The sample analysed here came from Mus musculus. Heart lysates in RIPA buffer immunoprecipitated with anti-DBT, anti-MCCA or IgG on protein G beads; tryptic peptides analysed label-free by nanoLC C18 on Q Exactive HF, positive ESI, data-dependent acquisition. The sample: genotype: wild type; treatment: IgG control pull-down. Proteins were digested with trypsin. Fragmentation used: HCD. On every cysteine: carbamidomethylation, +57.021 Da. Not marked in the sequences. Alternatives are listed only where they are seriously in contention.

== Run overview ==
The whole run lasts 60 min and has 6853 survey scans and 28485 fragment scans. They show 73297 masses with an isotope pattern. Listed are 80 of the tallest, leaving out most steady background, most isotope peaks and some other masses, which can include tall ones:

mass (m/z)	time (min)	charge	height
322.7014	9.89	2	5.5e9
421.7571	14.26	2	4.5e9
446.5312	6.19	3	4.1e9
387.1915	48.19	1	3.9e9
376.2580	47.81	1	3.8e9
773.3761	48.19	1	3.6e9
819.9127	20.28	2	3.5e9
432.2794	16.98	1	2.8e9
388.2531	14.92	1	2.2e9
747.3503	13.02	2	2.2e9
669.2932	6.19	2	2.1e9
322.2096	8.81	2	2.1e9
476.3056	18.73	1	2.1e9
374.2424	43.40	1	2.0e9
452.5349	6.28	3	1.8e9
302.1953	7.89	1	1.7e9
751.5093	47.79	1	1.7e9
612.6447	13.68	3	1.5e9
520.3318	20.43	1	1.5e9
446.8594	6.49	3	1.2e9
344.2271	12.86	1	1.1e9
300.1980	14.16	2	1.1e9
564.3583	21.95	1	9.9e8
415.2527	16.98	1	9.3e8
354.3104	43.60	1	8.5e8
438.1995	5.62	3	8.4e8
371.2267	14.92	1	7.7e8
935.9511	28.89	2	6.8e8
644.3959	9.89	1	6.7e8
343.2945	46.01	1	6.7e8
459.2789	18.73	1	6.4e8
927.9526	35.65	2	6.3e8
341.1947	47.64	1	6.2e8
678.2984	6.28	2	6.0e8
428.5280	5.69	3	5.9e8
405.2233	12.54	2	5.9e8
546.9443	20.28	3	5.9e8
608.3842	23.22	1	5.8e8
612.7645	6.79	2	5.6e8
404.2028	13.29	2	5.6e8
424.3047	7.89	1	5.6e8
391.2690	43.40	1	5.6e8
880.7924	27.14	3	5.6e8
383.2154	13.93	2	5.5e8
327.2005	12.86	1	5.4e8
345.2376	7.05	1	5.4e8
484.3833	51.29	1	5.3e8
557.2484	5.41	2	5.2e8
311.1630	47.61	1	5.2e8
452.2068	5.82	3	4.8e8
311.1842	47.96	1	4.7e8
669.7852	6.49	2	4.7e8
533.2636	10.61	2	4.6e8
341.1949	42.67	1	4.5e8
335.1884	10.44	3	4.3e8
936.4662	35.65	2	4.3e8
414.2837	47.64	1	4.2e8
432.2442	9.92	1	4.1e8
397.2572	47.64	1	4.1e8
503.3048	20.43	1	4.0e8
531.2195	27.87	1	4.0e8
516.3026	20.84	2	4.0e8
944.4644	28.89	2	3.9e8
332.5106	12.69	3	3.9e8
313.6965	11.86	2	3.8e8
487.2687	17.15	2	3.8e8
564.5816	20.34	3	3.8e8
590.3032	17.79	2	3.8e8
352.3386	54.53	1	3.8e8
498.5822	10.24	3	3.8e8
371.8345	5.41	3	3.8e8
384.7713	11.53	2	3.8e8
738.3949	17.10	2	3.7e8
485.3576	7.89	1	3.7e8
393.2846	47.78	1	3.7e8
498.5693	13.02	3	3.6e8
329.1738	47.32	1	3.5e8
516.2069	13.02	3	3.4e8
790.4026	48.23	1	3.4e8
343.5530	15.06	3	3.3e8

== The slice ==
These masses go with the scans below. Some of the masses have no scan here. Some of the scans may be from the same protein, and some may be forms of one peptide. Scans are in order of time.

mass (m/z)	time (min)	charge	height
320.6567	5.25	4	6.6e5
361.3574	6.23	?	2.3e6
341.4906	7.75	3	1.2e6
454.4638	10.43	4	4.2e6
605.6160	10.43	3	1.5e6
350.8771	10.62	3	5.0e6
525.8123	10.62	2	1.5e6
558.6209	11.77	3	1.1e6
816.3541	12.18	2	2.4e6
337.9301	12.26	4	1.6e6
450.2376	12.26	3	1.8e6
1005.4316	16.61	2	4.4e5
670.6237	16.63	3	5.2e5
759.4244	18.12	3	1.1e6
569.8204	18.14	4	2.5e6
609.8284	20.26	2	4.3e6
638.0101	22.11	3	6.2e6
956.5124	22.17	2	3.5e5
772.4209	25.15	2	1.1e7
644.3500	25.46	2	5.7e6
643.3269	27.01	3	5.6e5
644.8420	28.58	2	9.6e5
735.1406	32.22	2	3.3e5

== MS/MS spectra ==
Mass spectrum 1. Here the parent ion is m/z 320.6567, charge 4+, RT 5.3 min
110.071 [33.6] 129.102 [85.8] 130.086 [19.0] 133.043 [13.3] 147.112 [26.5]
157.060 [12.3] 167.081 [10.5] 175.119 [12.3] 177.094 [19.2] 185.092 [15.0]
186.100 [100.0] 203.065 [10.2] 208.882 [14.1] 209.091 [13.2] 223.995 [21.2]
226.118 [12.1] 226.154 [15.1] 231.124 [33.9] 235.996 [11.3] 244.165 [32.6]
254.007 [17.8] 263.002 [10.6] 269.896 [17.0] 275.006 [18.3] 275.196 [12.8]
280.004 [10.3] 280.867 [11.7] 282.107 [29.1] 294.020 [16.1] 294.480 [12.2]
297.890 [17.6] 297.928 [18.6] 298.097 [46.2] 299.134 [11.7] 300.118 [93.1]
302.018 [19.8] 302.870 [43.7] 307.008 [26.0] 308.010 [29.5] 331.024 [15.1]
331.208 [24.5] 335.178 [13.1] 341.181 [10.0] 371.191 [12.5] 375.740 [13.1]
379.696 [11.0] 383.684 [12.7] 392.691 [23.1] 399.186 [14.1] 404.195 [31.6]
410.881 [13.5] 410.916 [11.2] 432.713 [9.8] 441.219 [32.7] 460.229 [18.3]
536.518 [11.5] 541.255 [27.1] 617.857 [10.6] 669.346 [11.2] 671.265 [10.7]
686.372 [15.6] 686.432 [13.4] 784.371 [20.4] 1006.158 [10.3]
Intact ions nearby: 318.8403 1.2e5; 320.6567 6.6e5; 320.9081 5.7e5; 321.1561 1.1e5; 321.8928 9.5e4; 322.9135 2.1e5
Peak annotations: 147.112 -> y1; 244.165 -> y2; 404.195 -> y3; 541.255 -> y4; 669.346 -> y5; 335.178 -> y5²⁺; 784.371 -> y6; 392.691 -> y6²⁺; 441.219 -> y7²⁺; 294.480 -> y7³⁺; 185.092 -> b2; 300.118 -> b3; 399.186 -> b4; 129.102 -> y1-H2O; 130.086 -> y1-NH3; 226.154 -> y2-H2O; 383.684 -> y6-H2O²⁺; 167.081 -> b2-H2O; 282.107 -> b3-H2O; 371.191 -> a4; 341.181 -> int PDK; 110.071 -> imm(H); 133.043 -> imm(C(cam))
Top candidate: PSDVPDKHCPK
Posterior probability: 0.99
Source protein: Titin (Ttn, A2ASS6)

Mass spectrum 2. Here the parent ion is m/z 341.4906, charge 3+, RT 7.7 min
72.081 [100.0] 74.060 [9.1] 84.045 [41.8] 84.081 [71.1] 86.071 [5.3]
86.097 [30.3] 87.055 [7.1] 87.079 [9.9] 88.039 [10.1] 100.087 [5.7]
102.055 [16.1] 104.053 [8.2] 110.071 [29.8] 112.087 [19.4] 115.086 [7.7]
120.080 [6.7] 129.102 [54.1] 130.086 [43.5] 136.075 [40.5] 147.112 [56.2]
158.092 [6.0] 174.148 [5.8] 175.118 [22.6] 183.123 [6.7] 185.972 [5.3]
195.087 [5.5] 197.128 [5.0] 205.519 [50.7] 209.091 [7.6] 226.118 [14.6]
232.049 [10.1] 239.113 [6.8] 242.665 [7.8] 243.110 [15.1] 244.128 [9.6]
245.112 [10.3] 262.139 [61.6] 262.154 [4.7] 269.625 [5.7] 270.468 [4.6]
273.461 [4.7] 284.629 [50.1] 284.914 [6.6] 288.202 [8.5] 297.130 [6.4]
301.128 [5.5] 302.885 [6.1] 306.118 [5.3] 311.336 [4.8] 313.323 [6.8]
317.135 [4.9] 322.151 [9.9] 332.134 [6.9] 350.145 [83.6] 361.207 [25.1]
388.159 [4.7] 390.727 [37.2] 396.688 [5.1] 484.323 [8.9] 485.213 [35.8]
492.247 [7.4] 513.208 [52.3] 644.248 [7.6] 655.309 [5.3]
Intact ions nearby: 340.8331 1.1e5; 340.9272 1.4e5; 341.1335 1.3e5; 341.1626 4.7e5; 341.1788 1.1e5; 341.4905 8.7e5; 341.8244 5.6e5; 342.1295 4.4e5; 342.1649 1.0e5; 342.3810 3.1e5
Peak annotations: 147.112 -> y1; 74.060 -> y1²⁺; 262.139 -> y2; 361.207 -> y3; 492.247 -> y4; 655.309 -> y5; 396.688 -> y6²⁺; 129.102 -> y1-H2O; 130.086 -> y1-NH3; 244.128 -> y2-H2O; 245.112 -> y2-NH3; 350.145 -> b3-H2O; 513.208 -> b4-H2O; 644.248 -> b5-H2O; 102.055 -> a1; 239.113 -> int TH; 301.128 -> int HY; 72.081 -> imm(V); 84.045 -> imm(E-H2O); 84.081 -> imm(K-NH3); 88.039 -> imm(D); 104.053 -> imm(M); 110.071 -> imm(H); 136.075 -> imm(Y)
Top candidate: ETHYMVDK
Posterior probability: 0.99
Source protein: Titin (Ttn, A2ASS6)

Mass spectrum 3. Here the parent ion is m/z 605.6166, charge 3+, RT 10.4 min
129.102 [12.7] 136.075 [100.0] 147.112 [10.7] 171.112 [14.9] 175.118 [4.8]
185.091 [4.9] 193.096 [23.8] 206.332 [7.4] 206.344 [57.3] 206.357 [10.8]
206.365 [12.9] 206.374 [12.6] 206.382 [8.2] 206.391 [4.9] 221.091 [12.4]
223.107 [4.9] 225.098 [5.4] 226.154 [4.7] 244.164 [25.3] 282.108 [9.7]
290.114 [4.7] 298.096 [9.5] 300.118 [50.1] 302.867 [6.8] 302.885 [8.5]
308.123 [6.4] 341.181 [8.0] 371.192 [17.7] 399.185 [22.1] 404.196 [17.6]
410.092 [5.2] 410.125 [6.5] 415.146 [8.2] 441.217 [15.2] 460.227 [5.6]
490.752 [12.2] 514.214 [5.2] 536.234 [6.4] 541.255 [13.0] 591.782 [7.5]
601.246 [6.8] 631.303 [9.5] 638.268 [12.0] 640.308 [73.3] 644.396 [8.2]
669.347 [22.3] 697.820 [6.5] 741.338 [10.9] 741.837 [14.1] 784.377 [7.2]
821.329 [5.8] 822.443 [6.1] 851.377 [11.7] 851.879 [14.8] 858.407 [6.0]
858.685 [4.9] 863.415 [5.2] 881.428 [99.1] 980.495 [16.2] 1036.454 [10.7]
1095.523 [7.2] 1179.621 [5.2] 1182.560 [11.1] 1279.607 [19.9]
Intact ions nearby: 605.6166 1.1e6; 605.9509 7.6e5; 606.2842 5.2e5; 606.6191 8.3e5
Compared with scan 1, this peptide measures about 535.23 Da heavier. Recurring here: that scan's y1, y2, y3, y4, y5, y6 and y7²⁺.
Peak annotations: 147.112 -> y1; 244.164 -> y2; 404.196 -> y3; 541.255 -> y4; 669.347 -> y5; 784.377 -> y6; 881.428 -> y7; 441.217 -> y7²⁺; 980.495 -> y8; 490.752 -> y8²⁺; 1095.523 -> y9; 1182.560 -> y10; 591.782 -> y10²⁺; 1279.607 -> y11; 640.308 -> y11²⁺; 697.820 -> y12²⁺; 741.338 -> y13²⁺; 851.377 -> y15²⁺; 171.112 -> b2; 536.234 -> b5; 129.102 -> y1-H2O; 226.154 -> y2-H2O; 863.415 -> y7-H2O; 631.303 -> y11-H2O²⁺; 185.091 -> int PS; 193.096 -> int GY-CO; 221.091 -> int GY; 282.108 -> int SDP-H2O; 290.114 -> int GYS-H2O; 298.096 -> int HC; 300.118 -> int SDP; 308.123 -> int GYS; 341.181 -> int PDK; 399.185 -> int PSDV; 415.146 -> int DPSD; 638.268 -> int PDKHC; 136.075 -> imm(Y); 741.837 -> y13²⁺ iso1; 851.879 -> y15²⁺ iso1
Top candidate: IGYSDPSDVPDKHCPK
Posterior probability: 0.99
Source protein: Titin (Ttn, A2ASS6)

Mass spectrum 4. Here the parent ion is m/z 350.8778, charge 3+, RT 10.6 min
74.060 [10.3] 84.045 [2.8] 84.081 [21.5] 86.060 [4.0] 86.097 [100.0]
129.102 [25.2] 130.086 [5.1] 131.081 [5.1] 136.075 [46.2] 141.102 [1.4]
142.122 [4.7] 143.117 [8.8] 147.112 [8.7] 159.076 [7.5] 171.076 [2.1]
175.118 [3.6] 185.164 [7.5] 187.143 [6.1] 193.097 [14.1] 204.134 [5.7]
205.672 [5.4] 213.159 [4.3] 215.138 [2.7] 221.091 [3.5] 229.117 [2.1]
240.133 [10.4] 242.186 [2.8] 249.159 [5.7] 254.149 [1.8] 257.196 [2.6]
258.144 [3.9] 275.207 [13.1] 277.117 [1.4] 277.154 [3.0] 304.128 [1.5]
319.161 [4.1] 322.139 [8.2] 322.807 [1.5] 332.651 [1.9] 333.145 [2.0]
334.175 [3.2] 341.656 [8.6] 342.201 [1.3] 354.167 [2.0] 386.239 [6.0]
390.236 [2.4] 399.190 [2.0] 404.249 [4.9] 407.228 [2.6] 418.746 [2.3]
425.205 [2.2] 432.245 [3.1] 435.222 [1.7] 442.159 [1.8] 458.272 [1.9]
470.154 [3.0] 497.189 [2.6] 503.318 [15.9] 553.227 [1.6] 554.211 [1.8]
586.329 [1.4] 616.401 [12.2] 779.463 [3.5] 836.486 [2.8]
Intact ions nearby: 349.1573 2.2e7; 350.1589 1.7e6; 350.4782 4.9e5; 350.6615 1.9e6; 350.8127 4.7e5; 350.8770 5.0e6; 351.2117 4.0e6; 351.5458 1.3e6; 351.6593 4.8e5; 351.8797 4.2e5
Peak annotations: 147.112 -> y1; 74.060 -> y1²⁺; 275.207 -> y2; 404.249 -> y3; 503.318 -> y4; 616.401 -> y5; 779.463 -> y6; 390.236 -> y6²⁺; 836.486 -> y7; 418.746 -> y7²⁺; 215.138 -> b2; 435.222 -> b4; 129.102 -> y1-H2O; 130.086 -> y1-NH3; 257.196 -> y2-H2O; 386.239 -> y3-H2O; 254.149 -> b3-H2O; 187.143 -> a2; 407.228 -> a4; 131.081 -> int TG-CO; 159.076 -> int TG; 185.164 -> int IV-CO; 193.097 -> int GY-CO; 213.159 -> int IV; 221.091 -> int GY; 229.117 -> int VE; 240.133 -> int EK-H2O; 249.159 -> int YI-CO; 258.144 -> int EK; 277.154 -> int YI; 304.128 -> int TGY-H2O; 322.139 -> int TGY; 334.175 -> int GYI; 342.201 -> int IVE; 84.045 -> imm(E-H2O); 84.081 -> imm(K-NH3); 86.097 -> imm(L/I); 136.075 -> imm(Y)
Top candidate: ITGYIVEKK
Posterior probability: 0.99
Source protein: Titin (Ttn, A2ASS6)

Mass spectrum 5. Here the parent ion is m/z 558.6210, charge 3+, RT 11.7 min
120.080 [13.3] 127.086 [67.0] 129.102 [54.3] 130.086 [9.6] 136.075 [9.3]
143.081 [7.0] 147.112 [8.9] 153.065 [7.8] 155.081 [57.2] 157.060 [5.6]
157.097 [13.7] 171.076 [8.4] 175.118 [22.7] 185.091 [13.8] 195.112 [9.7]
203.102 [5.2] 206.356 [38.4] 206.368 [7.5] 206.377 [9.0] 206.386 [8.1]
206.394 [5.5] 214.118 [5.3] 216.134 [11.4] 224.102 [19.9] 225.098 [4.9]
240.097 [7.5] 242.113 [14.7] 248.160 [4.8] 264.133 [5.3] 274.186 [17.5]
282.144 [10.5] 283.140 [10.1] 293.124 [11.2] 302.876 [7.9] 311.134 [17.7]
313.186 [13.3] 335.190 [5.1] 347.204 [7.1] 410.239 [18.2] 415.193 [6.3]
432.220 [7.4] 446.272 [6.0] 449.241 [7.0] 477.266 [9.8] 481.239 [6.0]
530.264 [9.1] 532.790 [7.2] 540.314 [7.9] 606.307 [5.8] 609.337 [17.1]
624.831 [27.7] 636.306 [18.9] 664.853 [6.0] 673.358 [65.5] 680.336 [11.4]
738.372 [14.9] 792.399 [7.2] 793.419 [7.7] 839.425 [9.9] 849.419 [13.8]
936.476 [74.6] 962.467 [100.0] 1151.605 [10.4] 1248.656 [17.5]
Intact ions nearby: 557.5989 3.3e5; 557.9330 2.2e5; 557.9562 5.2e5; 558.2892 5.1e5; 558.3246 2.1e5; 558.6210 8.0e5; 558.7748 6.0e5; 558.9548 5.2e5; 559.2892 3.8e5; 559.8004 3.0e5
Peak annotations: 175.118 -> y1; 347.204 -> y3; 446.272 -> y4; 609.337 -> y5; 839.425 -> y7; 532.790 -> y9²⁺; 1151.605 -> y10; 1248.656 -> y11; 624.831 -> y11²⁺; 673.358 -> y12²⁺; 155.081 -> b2; 242.113 -> b3; 738.372 -> b8; 936.476 -> b10; 224.102 -> b3-H2O; 311.134 -> b4-H2O; 127.086 -> a2; 214.118 -> a3; 157.097 -> int SP-CO; 185.091 -> int SP; 195.112 -> int PP; 216.134 -> int SK; 264.133 -> int SPP-H2O; 282.144 -> int SPP; 313.186 -> int PSK; 410.239 -> int PPSK; 136.075 -> imm(Y)
Top candidate: (+26.02)-AGSSPPSKPTEYVTAR
Posterior probability: 0.80
Alternatives: something else (0.20)
Source protein: Titin (Ttn, A2ASS6), if the peptide is right

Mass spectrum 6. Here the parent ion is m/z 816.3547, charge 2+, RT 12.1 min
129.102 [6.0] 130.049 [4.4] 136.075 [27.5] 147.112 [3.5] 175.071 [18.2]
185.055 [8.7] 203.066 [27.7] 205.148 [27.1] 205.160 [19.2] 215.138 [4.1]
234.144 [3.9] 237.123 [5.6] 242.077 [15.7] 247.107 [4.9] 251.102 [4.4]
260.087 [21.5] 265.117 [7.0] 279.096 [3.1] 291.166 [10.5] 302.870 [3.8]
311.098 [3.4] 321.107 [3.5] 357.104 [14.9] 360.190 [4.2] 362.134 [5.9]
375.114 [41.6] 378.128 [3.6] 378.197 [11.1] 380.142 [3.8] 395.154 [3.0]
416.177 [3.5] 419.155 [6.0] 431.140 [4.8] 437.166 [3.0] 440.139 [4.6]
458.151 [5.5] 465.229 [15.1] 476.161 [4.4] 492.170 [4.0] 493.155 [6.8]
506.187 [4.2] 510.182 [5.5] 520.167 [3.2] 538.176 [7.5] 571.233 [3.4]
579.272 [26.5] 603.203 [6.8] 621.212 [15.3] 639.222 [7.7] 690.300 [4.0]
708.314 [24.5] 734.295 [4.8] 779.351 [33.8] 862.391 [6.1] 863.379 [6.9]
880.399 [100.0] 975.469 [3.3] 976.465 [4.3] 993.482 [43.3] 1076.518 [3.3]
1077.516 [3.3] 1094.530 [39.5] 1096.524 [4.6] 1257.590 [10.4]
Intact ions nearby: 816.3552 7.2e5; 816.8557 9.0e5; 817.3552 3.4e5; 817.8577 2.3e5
Peak annotations: 147.112 -> y1; 234.144 -> y2; 291.166 -> y3; 378.197 -> y4; 465.229 -> y5; 579.272 -> y6; 708.314 -> y7; 779.351 -> y8; 880.399 -> y9; 993.482 -> y10; 1094.530 -> y11; 1257.590 -> y12; 203.066 -> b2; 260.087 -> b3; 375.114 -> b4; 538.176 -> b5; 639.222 -> b6; 129.102 -> y1-H2O; 360.190 -> y4-H2O; 690.300 -> y7-H2O; 862.391 -> y9-H2O; 863.379 -> y9-NH3; 975.469 -> y10-H2O; 976.465 -> y10-NH3; 1076.518 -> y11-H2O; 185.055 -> b2-H2O; 242.077 -> b3-H2O; 357.104 -> b4-H2O; 520.167 -> b5-H2O; 621.212 -> b6-H2O; 734.295 -> b7-H2O; 175.071 -> a2; 510.182 -> a5; 215.138 -> int TI; 237.123 -> int YT-CO; 247.107 -> int YT-H2O; 251.102 -> int DY-CO; 265.117 -> int YT; 279.096 -> int DY; 362.134 -> int DYT-H2O; 380.142 -> int DYT; 416.177 -> int TAEN; 437.166 -> int GDYT; 136.075 -> imm(Y); 1077.516 -> y11-H2O iso1
Top candidate: DSGDYTITAENSSGSK
Posterior probability: 0.99
Source protein: Titin (Ttn, A2ASS6)

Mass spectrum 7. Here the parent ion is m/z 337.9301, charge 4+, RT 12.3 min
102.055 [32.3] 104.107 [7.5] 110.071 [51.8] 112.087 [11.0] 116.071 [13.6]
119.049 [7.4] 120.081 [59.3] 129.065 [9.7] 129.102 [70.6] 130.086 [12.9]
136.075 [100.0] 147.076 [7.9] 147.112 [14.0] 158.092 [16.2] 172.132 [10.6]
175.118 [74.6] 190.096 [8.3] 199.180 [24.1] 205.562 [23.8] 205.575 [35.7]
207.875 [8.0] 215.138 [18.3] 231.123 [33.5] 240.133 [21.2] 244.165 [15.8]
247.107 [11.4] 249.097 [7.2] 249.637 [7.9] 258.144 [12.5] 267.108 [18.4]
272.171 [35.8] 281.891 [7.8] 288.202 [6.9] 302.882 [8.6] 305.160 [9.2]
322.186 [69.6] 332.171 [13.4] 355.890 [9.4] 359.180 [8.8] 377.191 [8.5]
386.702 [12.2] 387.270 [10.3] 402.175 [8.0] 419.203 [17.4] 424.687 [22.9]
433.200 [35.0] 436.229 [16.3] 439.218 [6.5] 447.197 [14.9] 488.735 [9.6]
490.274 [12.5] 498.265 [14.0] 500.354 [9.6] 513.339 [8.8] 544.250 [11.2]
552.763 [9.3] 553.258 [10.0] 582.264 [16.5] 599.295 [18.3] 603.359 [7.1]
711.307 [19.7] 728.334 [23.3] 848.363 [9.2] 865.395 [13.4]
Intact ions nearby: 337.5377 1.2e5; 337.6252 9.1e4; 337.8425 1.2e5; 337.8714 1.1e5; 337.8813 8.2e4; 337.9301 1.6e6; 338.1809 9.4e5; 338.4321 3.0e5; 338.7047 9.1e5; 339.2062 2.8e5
Peak annotations: 175.118 -> y1; 322.186 -> y2; 436.229 -> y3; 599.295 -> y4; 728.334 -> y5; 865.395 -> y6; 433.200 -> y6²⁺; 305.160 -> b7³⁺; 158.092 -> y1-NH3; 419.203 -> y3-NH3; 582.264 -> y4-NH3; 711.307 -> y5-NH3; 848.363 -> y6-NH3; 424.687 -> y6-NH3²⁺; 488.735 -> y7-NH3²⁺; 552.763 -> y8-H2O²⁺; 553.258 -> y8-NH3²⁺; 603.359 -> b5-H2O; 199.180 -> a2; 240.133 -> int EK-H2O; 249.097 -> int HE-H2O; 258.144 -> int EK; 267.108 -> int HE; 102.055 -> imm(E); 110.071 -> imm(H); 112.087 -> imm(R-NH3); 120.081 -> imm(F); 136.075 -> imm(Y)
Top candidate: LLEKHEYNFR
Posterior probability: 0.99
Source protein: Titin (Ttn, A2ASS6)

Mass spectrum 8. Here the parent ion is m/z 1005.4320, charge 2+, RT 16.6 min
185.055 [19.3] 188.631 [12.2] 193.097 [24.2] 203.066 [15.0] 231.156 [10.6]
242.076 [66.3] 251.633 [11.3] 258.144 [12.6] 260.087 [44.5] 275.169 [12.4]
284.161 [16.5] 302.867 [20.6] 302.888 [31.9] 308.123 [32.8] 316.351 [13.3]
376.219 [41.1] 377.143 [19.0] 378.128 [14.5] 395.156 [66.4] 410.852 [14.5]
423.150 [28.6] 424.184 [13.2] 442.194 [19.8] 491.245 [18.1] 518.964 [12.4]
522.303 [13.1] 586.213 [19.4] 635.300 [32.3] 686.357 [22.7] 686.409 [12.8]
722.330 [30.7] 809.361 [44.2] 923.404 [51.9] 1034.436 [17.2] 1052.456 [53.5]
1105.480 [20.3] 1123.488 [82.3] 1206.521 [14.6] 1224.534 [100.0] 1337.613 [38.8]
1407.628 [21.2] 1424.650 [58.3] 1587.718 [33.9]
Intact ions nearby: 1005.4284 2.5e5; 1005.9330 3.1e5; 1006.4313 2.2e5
Peak annotations: 275.169 -> y2; 376.219 -> y3; 491.245 -> y4; 635.300 -> y6; 722.330 -> y7; 809.361 -> y8; 923.404 -> y9; 1052.456 -> y10; 1123.488 -> y11; 1224.534 -> y12; 1337.613 -> y13; 1424.650 -> y14; 1587.718 -> y15; 203.066 -> b2; 260.087 -> b3; 423.150 -> b4; 586.213 -> b5; 258.144 -> y2-NH3; 1034.436 -> y10-H2O; 1105.480 -> y11-H2O; 1206.521 -> y12-H2O; 1407.628 -> y14-NH3; 185.055 -> b2-H2O; 242.076 -> b3-H2O; 395.156 -> a4; 308.123 -> int SGY
Top candidate: DSGYYSLTAENSSGSDTQK
Posterior probability: 0.99
Source protein: Titin (Ttn, A2ASS6)

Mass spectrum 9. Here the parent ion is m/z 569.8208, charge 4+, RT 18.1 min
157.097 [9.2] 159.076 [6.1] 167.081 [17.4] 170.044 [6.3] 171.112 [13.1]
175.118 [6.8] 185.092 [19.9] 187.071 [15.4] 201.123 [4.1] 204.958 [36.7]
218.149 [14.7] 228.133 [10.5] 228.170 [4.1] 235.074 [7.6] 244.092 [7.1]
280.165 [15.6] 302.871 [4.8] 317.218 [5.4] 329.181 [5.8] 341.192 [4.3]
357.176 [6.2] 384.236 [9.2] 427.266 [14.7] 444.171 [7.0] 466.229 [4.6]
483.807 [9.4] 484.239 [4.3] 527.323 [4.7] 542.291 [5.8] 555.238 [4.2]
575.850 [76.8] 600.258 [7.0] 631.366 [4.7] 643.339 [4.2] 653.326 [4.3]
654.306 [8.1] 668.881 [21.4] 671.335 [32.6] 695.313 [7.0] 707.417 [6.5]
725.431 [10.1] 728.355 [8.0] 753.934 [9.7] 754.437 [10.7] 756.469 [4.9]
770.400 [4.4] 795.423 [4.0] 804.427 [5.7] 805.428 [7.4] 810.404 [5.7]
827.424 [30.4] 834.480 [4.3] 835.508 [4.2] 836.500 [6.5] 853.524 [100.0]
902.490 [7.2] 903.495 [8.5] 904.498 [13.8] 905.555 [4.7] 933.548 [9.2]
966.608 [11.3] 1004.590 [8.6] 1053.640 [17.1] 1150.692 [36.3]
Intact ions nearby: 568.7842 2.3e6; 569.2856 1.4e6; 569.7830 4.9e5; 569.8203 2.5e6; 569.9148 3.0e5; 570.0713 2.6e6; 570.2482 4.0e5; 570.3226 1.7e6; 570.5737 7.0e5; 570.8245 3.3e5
Peak annotations: 218.149 -> y2; 317.218 -> y3; 756.469 -> y7; 853.524 -> y8; 427.266 -> y8²⁺; 966.608 -> y9; 483.807 -> y9²⁺; 1053.640 -> y10; 527.323 -> y10²⁺; 1150.692 -> y11; 575.850 -> y11²⁺; 384.236 -> y11³⁺; 668.881 -> y13²⁺; 753.934 -> y15²⁺; 228.170 -> b2; 542.291 -> b5; 671.335 -> b6; 770.400 -> b7; 827.424 -> b8; 201.123 -> y2-NH3; 835.508 -> y8-H2O; 836.500 -> y8-NH3; 631.366 -> y12-H2O²⁺; 653.326 -> b6-H2O; 654.306 -> b6-NH3; 810.404 -> b8-NH3; 643.339 -> a6; 157.097 -> int VG; 159.076 -> int GE-CO; 167.081 -> int PS-H2O; 171.112 -> int GI; 185.092 -> int PS; 187.071 -> int GE; 228.133 -> int GIG; 244.092 -> int EN; 329.181 -> int KAE; 341.192 -> int PSR; 357.176 -> int GIGE; 444.171 -> int AENE; 754.437 -> y15²⁺ iso1
Top candidate: VKAENEVGIGEPSLPSRPVVAK
Posterior probability: 0.99
Source protein: Titin (Ttn, A2ASS6)

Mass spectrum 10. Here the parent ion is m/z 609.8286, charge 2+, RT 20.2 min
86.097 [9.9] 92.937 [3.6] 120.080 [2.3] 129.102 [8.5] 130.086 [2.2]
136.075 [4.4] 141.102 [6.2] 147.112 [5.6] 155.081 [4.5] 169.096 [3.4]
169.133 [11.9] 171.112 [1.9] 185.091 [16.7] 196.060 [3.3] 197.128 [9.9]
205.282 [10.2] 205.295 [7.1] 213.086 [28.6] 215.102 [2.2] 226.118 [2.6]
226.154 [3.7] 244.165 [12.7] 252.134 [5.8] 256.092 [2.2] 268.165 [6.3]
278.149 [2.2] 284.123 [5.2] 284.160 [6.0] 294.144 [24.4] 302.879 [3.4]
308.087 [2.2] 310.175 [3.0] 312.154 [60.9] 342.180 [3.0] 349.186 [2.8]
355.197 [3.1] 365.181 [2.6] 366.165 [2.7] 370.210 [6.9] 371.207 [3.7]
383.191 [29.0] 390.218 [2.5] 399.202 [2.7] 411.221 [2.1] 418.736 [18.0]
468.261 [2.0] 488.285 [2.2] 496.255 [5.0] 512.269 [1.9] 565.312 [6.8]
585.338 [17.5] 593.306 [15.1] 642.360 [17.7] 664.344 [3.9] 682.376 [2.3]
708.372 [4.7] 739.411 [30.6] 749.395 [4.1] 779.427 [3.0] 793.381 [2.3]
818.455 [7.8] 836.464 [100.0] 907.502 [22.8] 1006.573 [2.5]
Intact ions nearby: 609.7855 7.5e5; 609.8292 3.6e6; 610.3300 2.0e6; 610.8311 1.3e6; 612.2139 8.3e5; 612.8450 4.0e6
Peak annotations: 147.112 -> y1; 244.165 -> y2; 488.285 -> y4; 585.338 -> y5; 642.360 -> y6; 739.411 -> y7; 370.210 -> y7²⁺; 836.464 -> y8; 418.736 -> y8²⁺; 907.502 -> y9; 1006.573 -> y10; 213.086 -> b2; 312.154 -> b3; 383.191 -> b4; 129.102 -> y1-H2O; 130.086 -> y1-NH3; 226.154 -> y2-H2O; 294.144 -> b3-H2O; 365.181 -> b4-H2O; 185.091 -> a2; 284.160 -> a3; 355.197 -> a4; 141.102 -> int AP-CO; 155.081 -> int PG; 169.096 -> int AP; 169.133 -> int PV-CO; 171.112 -> int VA; 197.128 -> int PV; 252.134 -> int PPG; 268.165 -> int PVA; 342.180 -> int PPF; 349.186 -> int PPGP; 399.202 -> int GPPF; 496.255 -> int PGPPF; 593.306 -> int PPGPPF; 120.080 -> imm(F)
Top candidate: DPVAPPGPPFPK
Posterior probability: 0.99
Source protein: Titin (Ttn, A2ASS6)

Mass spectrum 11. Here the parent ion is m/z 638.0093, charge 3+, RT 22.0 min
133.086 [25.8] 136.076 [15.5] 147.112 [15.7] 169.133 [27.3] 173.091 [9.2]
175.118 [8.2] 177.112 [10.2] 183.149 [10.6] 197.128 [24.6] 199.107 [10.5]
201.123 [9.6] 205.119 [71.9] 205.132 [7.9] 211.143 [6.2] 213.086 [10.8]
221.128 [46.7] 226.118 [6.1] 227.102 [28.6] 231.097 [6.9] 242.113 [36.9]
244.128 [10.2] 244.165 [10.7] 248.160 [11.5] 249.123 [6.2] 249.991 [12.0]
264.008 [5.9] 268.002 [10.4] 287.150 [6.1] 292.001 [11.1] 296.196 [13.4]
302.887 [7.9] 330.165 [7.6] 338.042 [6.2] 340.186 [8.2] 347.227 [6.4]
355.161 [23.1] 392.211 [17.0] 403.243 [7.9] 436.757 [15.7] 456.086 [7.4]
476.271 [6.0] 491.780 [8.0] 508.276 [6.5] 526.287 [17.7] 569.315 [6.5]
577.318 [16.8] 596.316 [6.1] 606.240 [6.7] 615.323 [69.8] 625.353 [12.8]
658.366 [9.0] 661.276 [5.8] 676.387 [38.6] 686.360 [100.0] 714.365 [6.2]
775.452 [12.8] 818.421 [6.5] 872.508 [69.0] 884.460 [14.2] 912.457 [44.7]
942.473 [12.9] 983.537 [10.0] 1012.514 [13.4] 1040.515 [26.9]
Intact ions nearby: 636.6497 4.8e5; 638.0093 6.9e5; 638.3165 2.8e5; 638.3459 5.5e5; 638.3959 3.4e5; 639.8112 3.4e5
Peak annotations: 147.112 -> y1; 248.160 -> y2; 347.227 -> y3; 476.271 -> y4; 577.318 -> y5; 676.387 -> y6; 775.452 -> y7; 872.508 -> y8; 436.757 -> y8²⁺; 403.243 -> b3; 615.323 -> b5; 686.360 -> b6; 392.211 -> b7²⁺; 912.457 -> b8; 1040.515 -> b9; 983.537 -> y9-NH3; 491.780 -> y9-H2O²⁺; 287.150 -> b2-NH3; 658.366 -> a6; 884.460 -> a8; 1012.514 -> a9; 169.133 -> int VP-CO; 197.128 -> int VP; 199.107 -> int PE-CO; 201.123 -> int VT; 213.086 -> int PD; 226.118 -> int QP; 227.102 -> int PE; 231.097 -> int TE; 296.196 -> int PVV; 330.165 -> int VTE; 355.161 -> int PEQ; 526.287 -> int PVVTE; 625.353 -> int PVVTEV
Top candidate: FRVPDAPEQPVVTEVTK
Posterior probability: 0.99
Source protein: Titin (Ttn, A2ASS6)

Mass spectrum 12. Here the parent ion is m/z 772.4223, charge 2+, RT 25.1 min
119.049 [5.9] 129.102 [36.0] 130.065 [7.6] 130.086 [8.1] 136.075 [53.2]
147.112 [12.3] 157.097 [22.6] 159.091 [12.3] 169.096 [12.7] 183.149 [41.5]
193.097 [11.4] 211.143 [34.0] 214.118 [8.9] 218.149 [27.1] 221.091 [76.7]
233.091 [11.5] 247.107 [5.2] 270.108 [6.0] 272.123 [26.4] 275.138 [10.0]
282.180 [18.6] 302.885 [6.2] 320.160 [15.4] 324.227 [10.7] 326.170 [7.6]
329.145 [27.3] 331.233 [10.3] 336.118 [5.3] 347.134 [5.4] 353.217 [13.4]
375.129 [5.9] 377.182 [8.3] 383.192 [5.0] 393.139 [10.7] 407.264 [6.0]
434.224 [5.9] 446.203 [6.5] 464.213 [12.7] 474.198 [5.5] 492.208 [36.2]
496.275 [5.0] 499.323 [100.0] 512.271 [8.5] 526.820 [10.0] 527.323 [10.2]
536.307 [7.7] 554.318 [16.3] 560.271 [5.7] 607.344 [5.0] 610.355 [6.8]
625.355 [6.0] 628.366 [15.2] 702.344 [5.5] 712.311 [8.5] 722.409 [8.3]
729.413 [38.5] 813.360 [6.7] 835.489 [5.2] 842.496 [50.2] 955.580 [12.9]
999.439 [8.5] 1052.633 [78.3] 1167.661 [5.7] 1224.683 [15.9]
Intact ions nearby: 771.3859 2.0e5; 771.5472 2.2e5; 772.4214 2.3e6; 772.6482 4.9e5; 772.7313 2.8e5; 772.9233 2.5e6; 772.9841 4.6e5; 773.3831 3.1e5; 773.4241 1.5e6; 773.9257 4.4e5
Peak annotations: 147.112 -> y1; 218.149 -> y2; 331.233 -> y3; 499.323 -> y5; 628.366 -> y6; 729.413 -> y7; 842.496 -> y8; 955.580 -> y9; 1052.633 -> y10; 526.820 -> y10²⁺; 1167.661 -> y11; 1224.683 -> y12; 221.091 -> b2; 320.160 -> b3; 377.182 -> b4; 492.208 -> b5; 702.344 -> b7; 129.102 -> y1-H2O; 130.086 -> y1-NH3; 610.355 -> y6-H2O; 474.198 -> b5-H2O; 193.097 -> a2; 464.213 -> a5; 157.097 -> int GV; 169.096 -> int PA; 183.149 -> int PI-CO; 211.143 -> int PI; 214.118 -> int GVG; 270.108 -> int GDP; 272.123 -> int VGD; 282.180 -> int PAI; 324.227 -> int PIL; 326.170 -> int DPI; 329.145 -> int GVGD; 353.217 -> int PAIA; 383.192 -> int GDPI; 554.318 -> int PILTE; 136.075 -> imm(Y); 527.323 -> y10²⁺ iso1
Top candidate: YGVGDPILTEPAIAK
Posterior probability: 0.99
Source protein: Titin (Ttn, A2ASS6)

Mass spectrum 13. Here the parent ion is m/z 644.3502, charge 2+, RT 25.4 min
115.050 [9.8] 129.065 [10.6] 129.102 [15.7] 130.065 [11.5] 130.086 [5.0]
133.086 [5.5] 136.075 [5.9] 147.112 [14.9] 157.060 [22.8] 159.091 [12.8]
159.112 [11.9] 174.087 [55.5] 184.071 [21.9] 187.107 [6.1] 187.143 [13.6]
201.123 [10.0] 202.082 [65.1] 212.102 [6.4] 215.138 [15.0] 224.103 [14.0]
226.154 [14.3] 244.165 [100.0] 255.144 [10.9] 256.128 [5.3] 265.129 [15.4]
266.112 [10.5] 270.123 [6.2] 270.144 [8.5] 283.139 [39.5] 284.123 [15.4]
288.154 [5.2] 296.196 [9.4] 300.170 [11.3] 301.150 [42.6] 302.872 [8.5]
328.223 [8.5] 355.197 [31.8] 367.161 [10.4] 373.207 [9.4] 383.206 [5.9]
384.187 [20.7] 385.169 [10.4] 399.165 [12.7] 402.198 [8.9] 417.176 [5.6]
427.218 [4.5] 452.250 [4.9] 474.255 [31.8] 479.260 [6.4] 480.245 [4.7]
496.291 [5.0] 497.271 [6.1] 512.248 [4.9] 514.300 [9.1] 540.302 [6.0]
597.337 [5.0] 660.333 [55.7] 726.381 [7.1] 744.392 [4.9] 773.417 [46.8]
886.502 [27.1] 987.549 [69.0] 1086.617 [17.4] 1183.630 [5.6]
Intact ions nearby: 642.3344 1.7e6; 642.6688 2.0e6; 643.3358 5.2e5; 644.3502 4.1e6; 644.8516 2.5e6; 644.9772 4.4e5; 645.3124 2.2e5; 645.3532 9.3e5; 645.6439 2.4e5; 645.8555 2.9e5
Peak annotations: 147.112 -> y1; 244.165 -> y2; 373.207 -> y3; 474.255 -> y4; 660.333 -> y5; 773.417 -> y6; 886.502 -> y7; 987.549 -> y8; 1086.617 -> y9; 202.082 -> b2; 301.150 -> b3; 402.198 -> b4; 129.102 -> y1-H2O; 130.086 -> y1-NH3; 226.154 -> y2-H2O; 355.197 -> y3-H2O; 184.071 -> b2-H2O; 283.139 -> b3-H2O; 284.123 -> b3-NH3; 384.187 -> b4-H2O; 385.169 -> b4-NH3; 497.271 -> b5-H2O; 174.087 -> a2; 159.112 -> int SV-CO; 187.107 -> int SV; 187.143 -> int TL-CO; 201.123 -> int VT; 215.138 -> int TL; 270.144 -> int SVT-H2O; 288.154 -> int SVT; 300.170 -> int IW; 328.223 -> int TLI; 399.165 -> int WTE-H2O; 417.176 -> int WTE; 514.300 -> int TLIW; 159.091 -> imm(W)
Top candidate: NSVTLIWTEPK
Posterior probability: 0.99
Source protein: Titin (Ttn, A2ASS6)

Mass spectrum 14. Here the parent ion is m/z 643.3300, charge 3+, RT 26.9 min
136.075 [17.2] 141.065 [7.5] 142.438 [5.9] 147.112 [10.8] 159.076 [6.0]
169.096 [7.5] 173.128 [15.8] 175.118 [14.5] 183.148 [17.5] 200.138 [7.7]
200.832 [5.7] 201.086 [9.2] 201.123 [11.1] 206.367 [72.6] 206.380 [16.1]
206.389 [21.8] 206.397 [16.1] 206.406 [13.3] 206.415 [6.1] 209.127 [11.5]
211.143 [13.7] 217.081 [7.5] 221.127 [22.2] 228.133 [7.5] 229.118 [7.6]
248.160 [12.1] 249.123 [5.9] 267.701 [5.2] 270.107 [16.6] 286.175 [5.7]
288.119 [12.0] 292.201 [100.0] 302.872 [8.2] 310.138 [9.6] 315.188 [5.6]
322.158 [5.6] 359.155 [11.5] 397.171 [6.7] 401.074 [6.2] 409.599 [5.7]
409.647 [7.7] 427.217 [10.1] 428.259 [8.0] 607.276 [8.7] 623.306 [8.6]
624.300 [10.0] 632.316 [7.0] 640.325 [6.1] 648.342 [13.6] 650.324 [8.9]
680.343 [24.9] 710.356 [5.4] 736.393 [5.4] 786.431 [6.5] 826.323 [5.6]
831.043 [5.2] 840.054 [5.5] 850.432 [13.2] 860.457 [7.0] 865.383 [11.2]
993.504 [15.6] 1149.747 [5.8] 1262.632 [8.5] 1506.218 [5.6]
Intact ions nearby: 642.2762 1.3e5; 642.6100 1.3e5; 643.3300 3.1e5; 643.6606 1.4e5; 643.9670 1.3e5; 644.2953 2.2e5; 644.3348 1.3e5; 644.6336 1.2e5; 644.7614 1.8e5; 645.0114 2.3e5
Peak annotations: 147.112 -> y1; 248.160 -> y2; 623.306 -> y5; 736.393 -> y6; 850.432 -> y7; 1262.632 -> y11; 680.343 -> y12²⁺; 159.076 -> b2; 288.119 -> b3; 359.155 -> b4; 786.431 -> y7-CH4SO; 648.342 -> y12-CH4SO²⁺; 141.065 -> b2-H2O; 270.107 -> b3-H2O
Top candidate: ASEAPLPPDSLNIM(+15.99)DITK
Posterior probability: 0.90
Source protein: Titin (Ttn, A2ASS6)

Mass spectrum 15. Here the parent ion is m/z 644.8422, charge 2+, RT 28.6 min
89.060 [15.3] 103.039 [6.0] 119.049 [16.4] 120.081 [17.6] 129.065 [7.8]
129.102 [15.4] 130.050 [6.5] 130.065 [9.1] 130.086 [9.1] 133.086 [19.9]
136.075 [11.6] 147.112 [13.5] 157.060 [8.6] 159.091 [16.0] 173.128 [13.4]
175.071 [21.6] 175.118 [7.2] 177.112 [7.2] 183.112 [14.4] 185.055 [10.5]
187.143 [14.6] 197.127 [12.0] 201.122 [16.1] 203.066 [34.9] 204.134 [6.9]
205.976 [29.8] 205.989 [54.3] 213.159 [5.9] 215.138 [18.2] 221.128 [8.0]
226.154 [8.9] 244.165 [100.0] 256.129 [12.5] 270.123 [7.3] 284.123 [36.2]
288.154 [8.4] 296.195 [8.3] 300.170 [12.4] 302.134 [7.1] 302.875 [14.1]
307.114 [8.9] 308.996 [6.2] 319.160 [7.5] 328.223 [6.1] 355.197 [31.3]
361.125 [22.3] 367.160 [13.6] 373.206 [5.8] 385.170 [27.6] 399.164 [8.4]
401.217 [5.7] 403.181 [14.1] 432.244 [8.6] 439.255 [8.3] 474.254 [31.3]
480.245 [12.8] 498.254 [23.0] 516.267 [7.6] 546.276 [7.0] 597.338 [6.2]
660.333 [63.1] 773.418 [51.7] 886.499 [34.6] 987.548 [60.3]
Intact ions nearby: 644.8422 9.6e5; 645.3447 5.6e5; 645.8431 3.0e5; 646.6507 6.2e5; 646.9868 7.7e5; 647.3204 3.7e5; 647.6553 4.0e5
Relative to scan 13, the neutral mass is about 0.98 Da heavier. Shared peaks include that scan's y1, y2, y3, y4, y5, y6, y7 and y8. Shifted by that mass: that scan's b2 to 203.066, b3 to 302.134, b4 to 403.181.
Peak annotations: 147.112 -> y1; 244.165 -> y2; 373.206 -> y3; 474.254 -> y4; 660.333 -> y5; 773.418 -> y6; 886.499 -> y7; 987.548 -> y8; 203.066 -> b2; 302.134 -> b3; 403.181 -> b4; 516.267 -> b5; 129.102 -> y1-H2O; 130.086 -> y1-NH3; 226.154 -> y2-H2O; 355.197 -> y3-H2O; 185.055 -> b2-H2O; 284.123 -> b3-H2O; 385.170 -> b4-H2O; 498.254 -> b5-H2O; 175.071 -> a2; 173.128 -> int VT-CO; 183.112 -> int VT-H2O; 187.143 -> int TL-CO; 197.127 -> int TL-H2O; 201.122 -> int VT; 215.138 -> int TL; 288.154 -> int SVT; 300.170 -> int IW; 328.223 -> int TLI; 401.217 -> int IWT; 159.091 -> imm(W)
Top candidate: N(+0.98)SVTLIWTEPK
Posterior probability: 0.99
Source protein: Titin (Ttn, A2ASS6)

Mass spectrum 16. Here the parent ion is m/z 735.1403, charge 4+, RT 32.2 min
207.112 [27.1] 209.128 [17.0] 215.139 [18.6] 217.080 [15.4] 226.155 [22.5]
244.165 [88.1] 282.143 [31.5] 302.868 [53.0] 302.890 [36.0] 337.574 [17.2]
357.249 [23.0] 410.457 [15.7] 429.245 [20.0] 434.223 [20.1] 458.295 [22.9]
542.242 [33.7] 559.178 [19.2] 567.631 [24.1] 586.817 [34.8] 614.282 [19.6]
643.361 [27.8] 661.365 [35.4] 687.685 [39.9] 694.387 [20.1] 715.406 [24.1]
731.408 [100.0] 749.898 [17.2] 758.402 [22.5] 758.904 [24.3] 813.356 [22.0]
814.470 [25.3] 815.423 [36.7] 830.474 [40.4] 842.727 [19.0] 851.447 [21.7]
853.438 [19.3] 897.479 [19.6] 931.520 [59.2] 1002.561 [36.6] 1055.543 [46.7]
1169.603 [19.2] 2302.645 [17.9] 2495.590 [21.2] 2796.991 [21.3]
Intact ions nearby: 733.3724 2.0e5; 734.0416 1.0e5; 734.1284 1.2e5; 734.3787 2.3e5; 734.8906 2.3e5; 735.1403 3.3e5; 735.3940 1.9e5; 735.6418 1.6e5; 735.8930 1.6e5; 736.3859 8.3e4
Peak annotations: 244.165 -> y2; 357.249 -> y3; 458.295 -> y4; 731.408 -> y6; 830.474 -> y7; 931.520 -> y8; 1002.561 -> y9; 226.155 -> y2-H2O; 207.112 -> a2; 282.143 -> int SPP
Top candidate: FSPPSPPGKPVVTDITENAATVSWTLPK selected as M+1
Posterior probability: 0.90
Source protein: Titin (Ttn, A2ASS6)

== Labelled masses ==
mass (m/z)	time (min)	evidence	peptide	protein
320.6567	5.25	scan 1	PSDVPDKHCPK	Ttn
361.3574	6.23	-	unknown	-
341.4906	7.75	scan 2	ETHYMVDK	Ttn
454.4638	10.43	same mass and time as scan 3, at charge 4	IGYSDPSDVPDKHCPK	Ttn
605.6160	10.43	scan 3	IGYSDPSDVPDKHCPK	Ttn
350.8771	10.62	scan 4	ITGYIVEKK	Ttn
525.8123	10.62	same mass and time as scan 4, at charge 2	ITGYIVEKK	Ttn
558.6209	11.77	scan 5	(+26.02)-AGSSPPSKPTEYVTAR (uncertain)	Ttn, if the peptide is right
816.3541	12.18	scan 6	DSGDYTITAENSSGSK	Ttn
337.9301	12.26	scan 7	LLEKHEYNFR	Ttn
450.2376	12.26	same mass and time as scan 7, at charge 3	LLEKHEYNFR	Ttn
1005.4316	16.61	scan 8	DSGYYSLTAENSSGSDTQK	Ttn
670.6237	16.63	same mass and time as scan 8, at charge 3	DSGYYSLTAENSSGSDTQK	Ttn
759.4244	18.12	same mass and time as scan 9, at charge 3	VKAENEVGIGEPSLPSRPVVAK	Ttn
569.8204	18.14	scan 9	VKAENEVGIGEPSLPSRPVVAK	Ttn
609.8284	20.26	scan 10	DPVAPPGPPFPK	Ttn
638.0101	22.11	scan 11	FRVPDAPEQPVVTEVTK	Ttn
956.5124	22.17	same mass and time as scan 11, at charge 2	FRVPDAPEQPVVTEVTK	Ttn
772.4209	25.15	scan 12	YGVGDPILTEPAIAK	Ttn
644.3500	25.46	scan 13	NSVTLIWTEPK	Ttn
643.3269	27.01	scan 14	ASEAPLPPDSLNIM(+15.99)DITK	Ttn
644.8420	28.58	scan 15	N(+0.98)SVTLIWTEPK	Ttn
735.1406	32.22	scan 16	FSPPSPPGKPVVTDITENAATVSWTLPK selected as M+1	Ttn

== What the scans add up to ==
- Scans 1, 2, 3, 4, 6, 7, 8, 9, 10, 11, 12, 13, 14, 15 and 16: 14 peptides of Titin (Ttn, A2ASS6). These scans cover residues 18206-18217, 18798-18814, 19490-19517, 19946-19953, 20259-20280, 20754-20772, 21151-21166, 21257-21271, 21459-21474, 22077-22087, 22750-22767, 24259-24267 and 24692-24701 of its 35213 residues. Scan 5 may belong here too.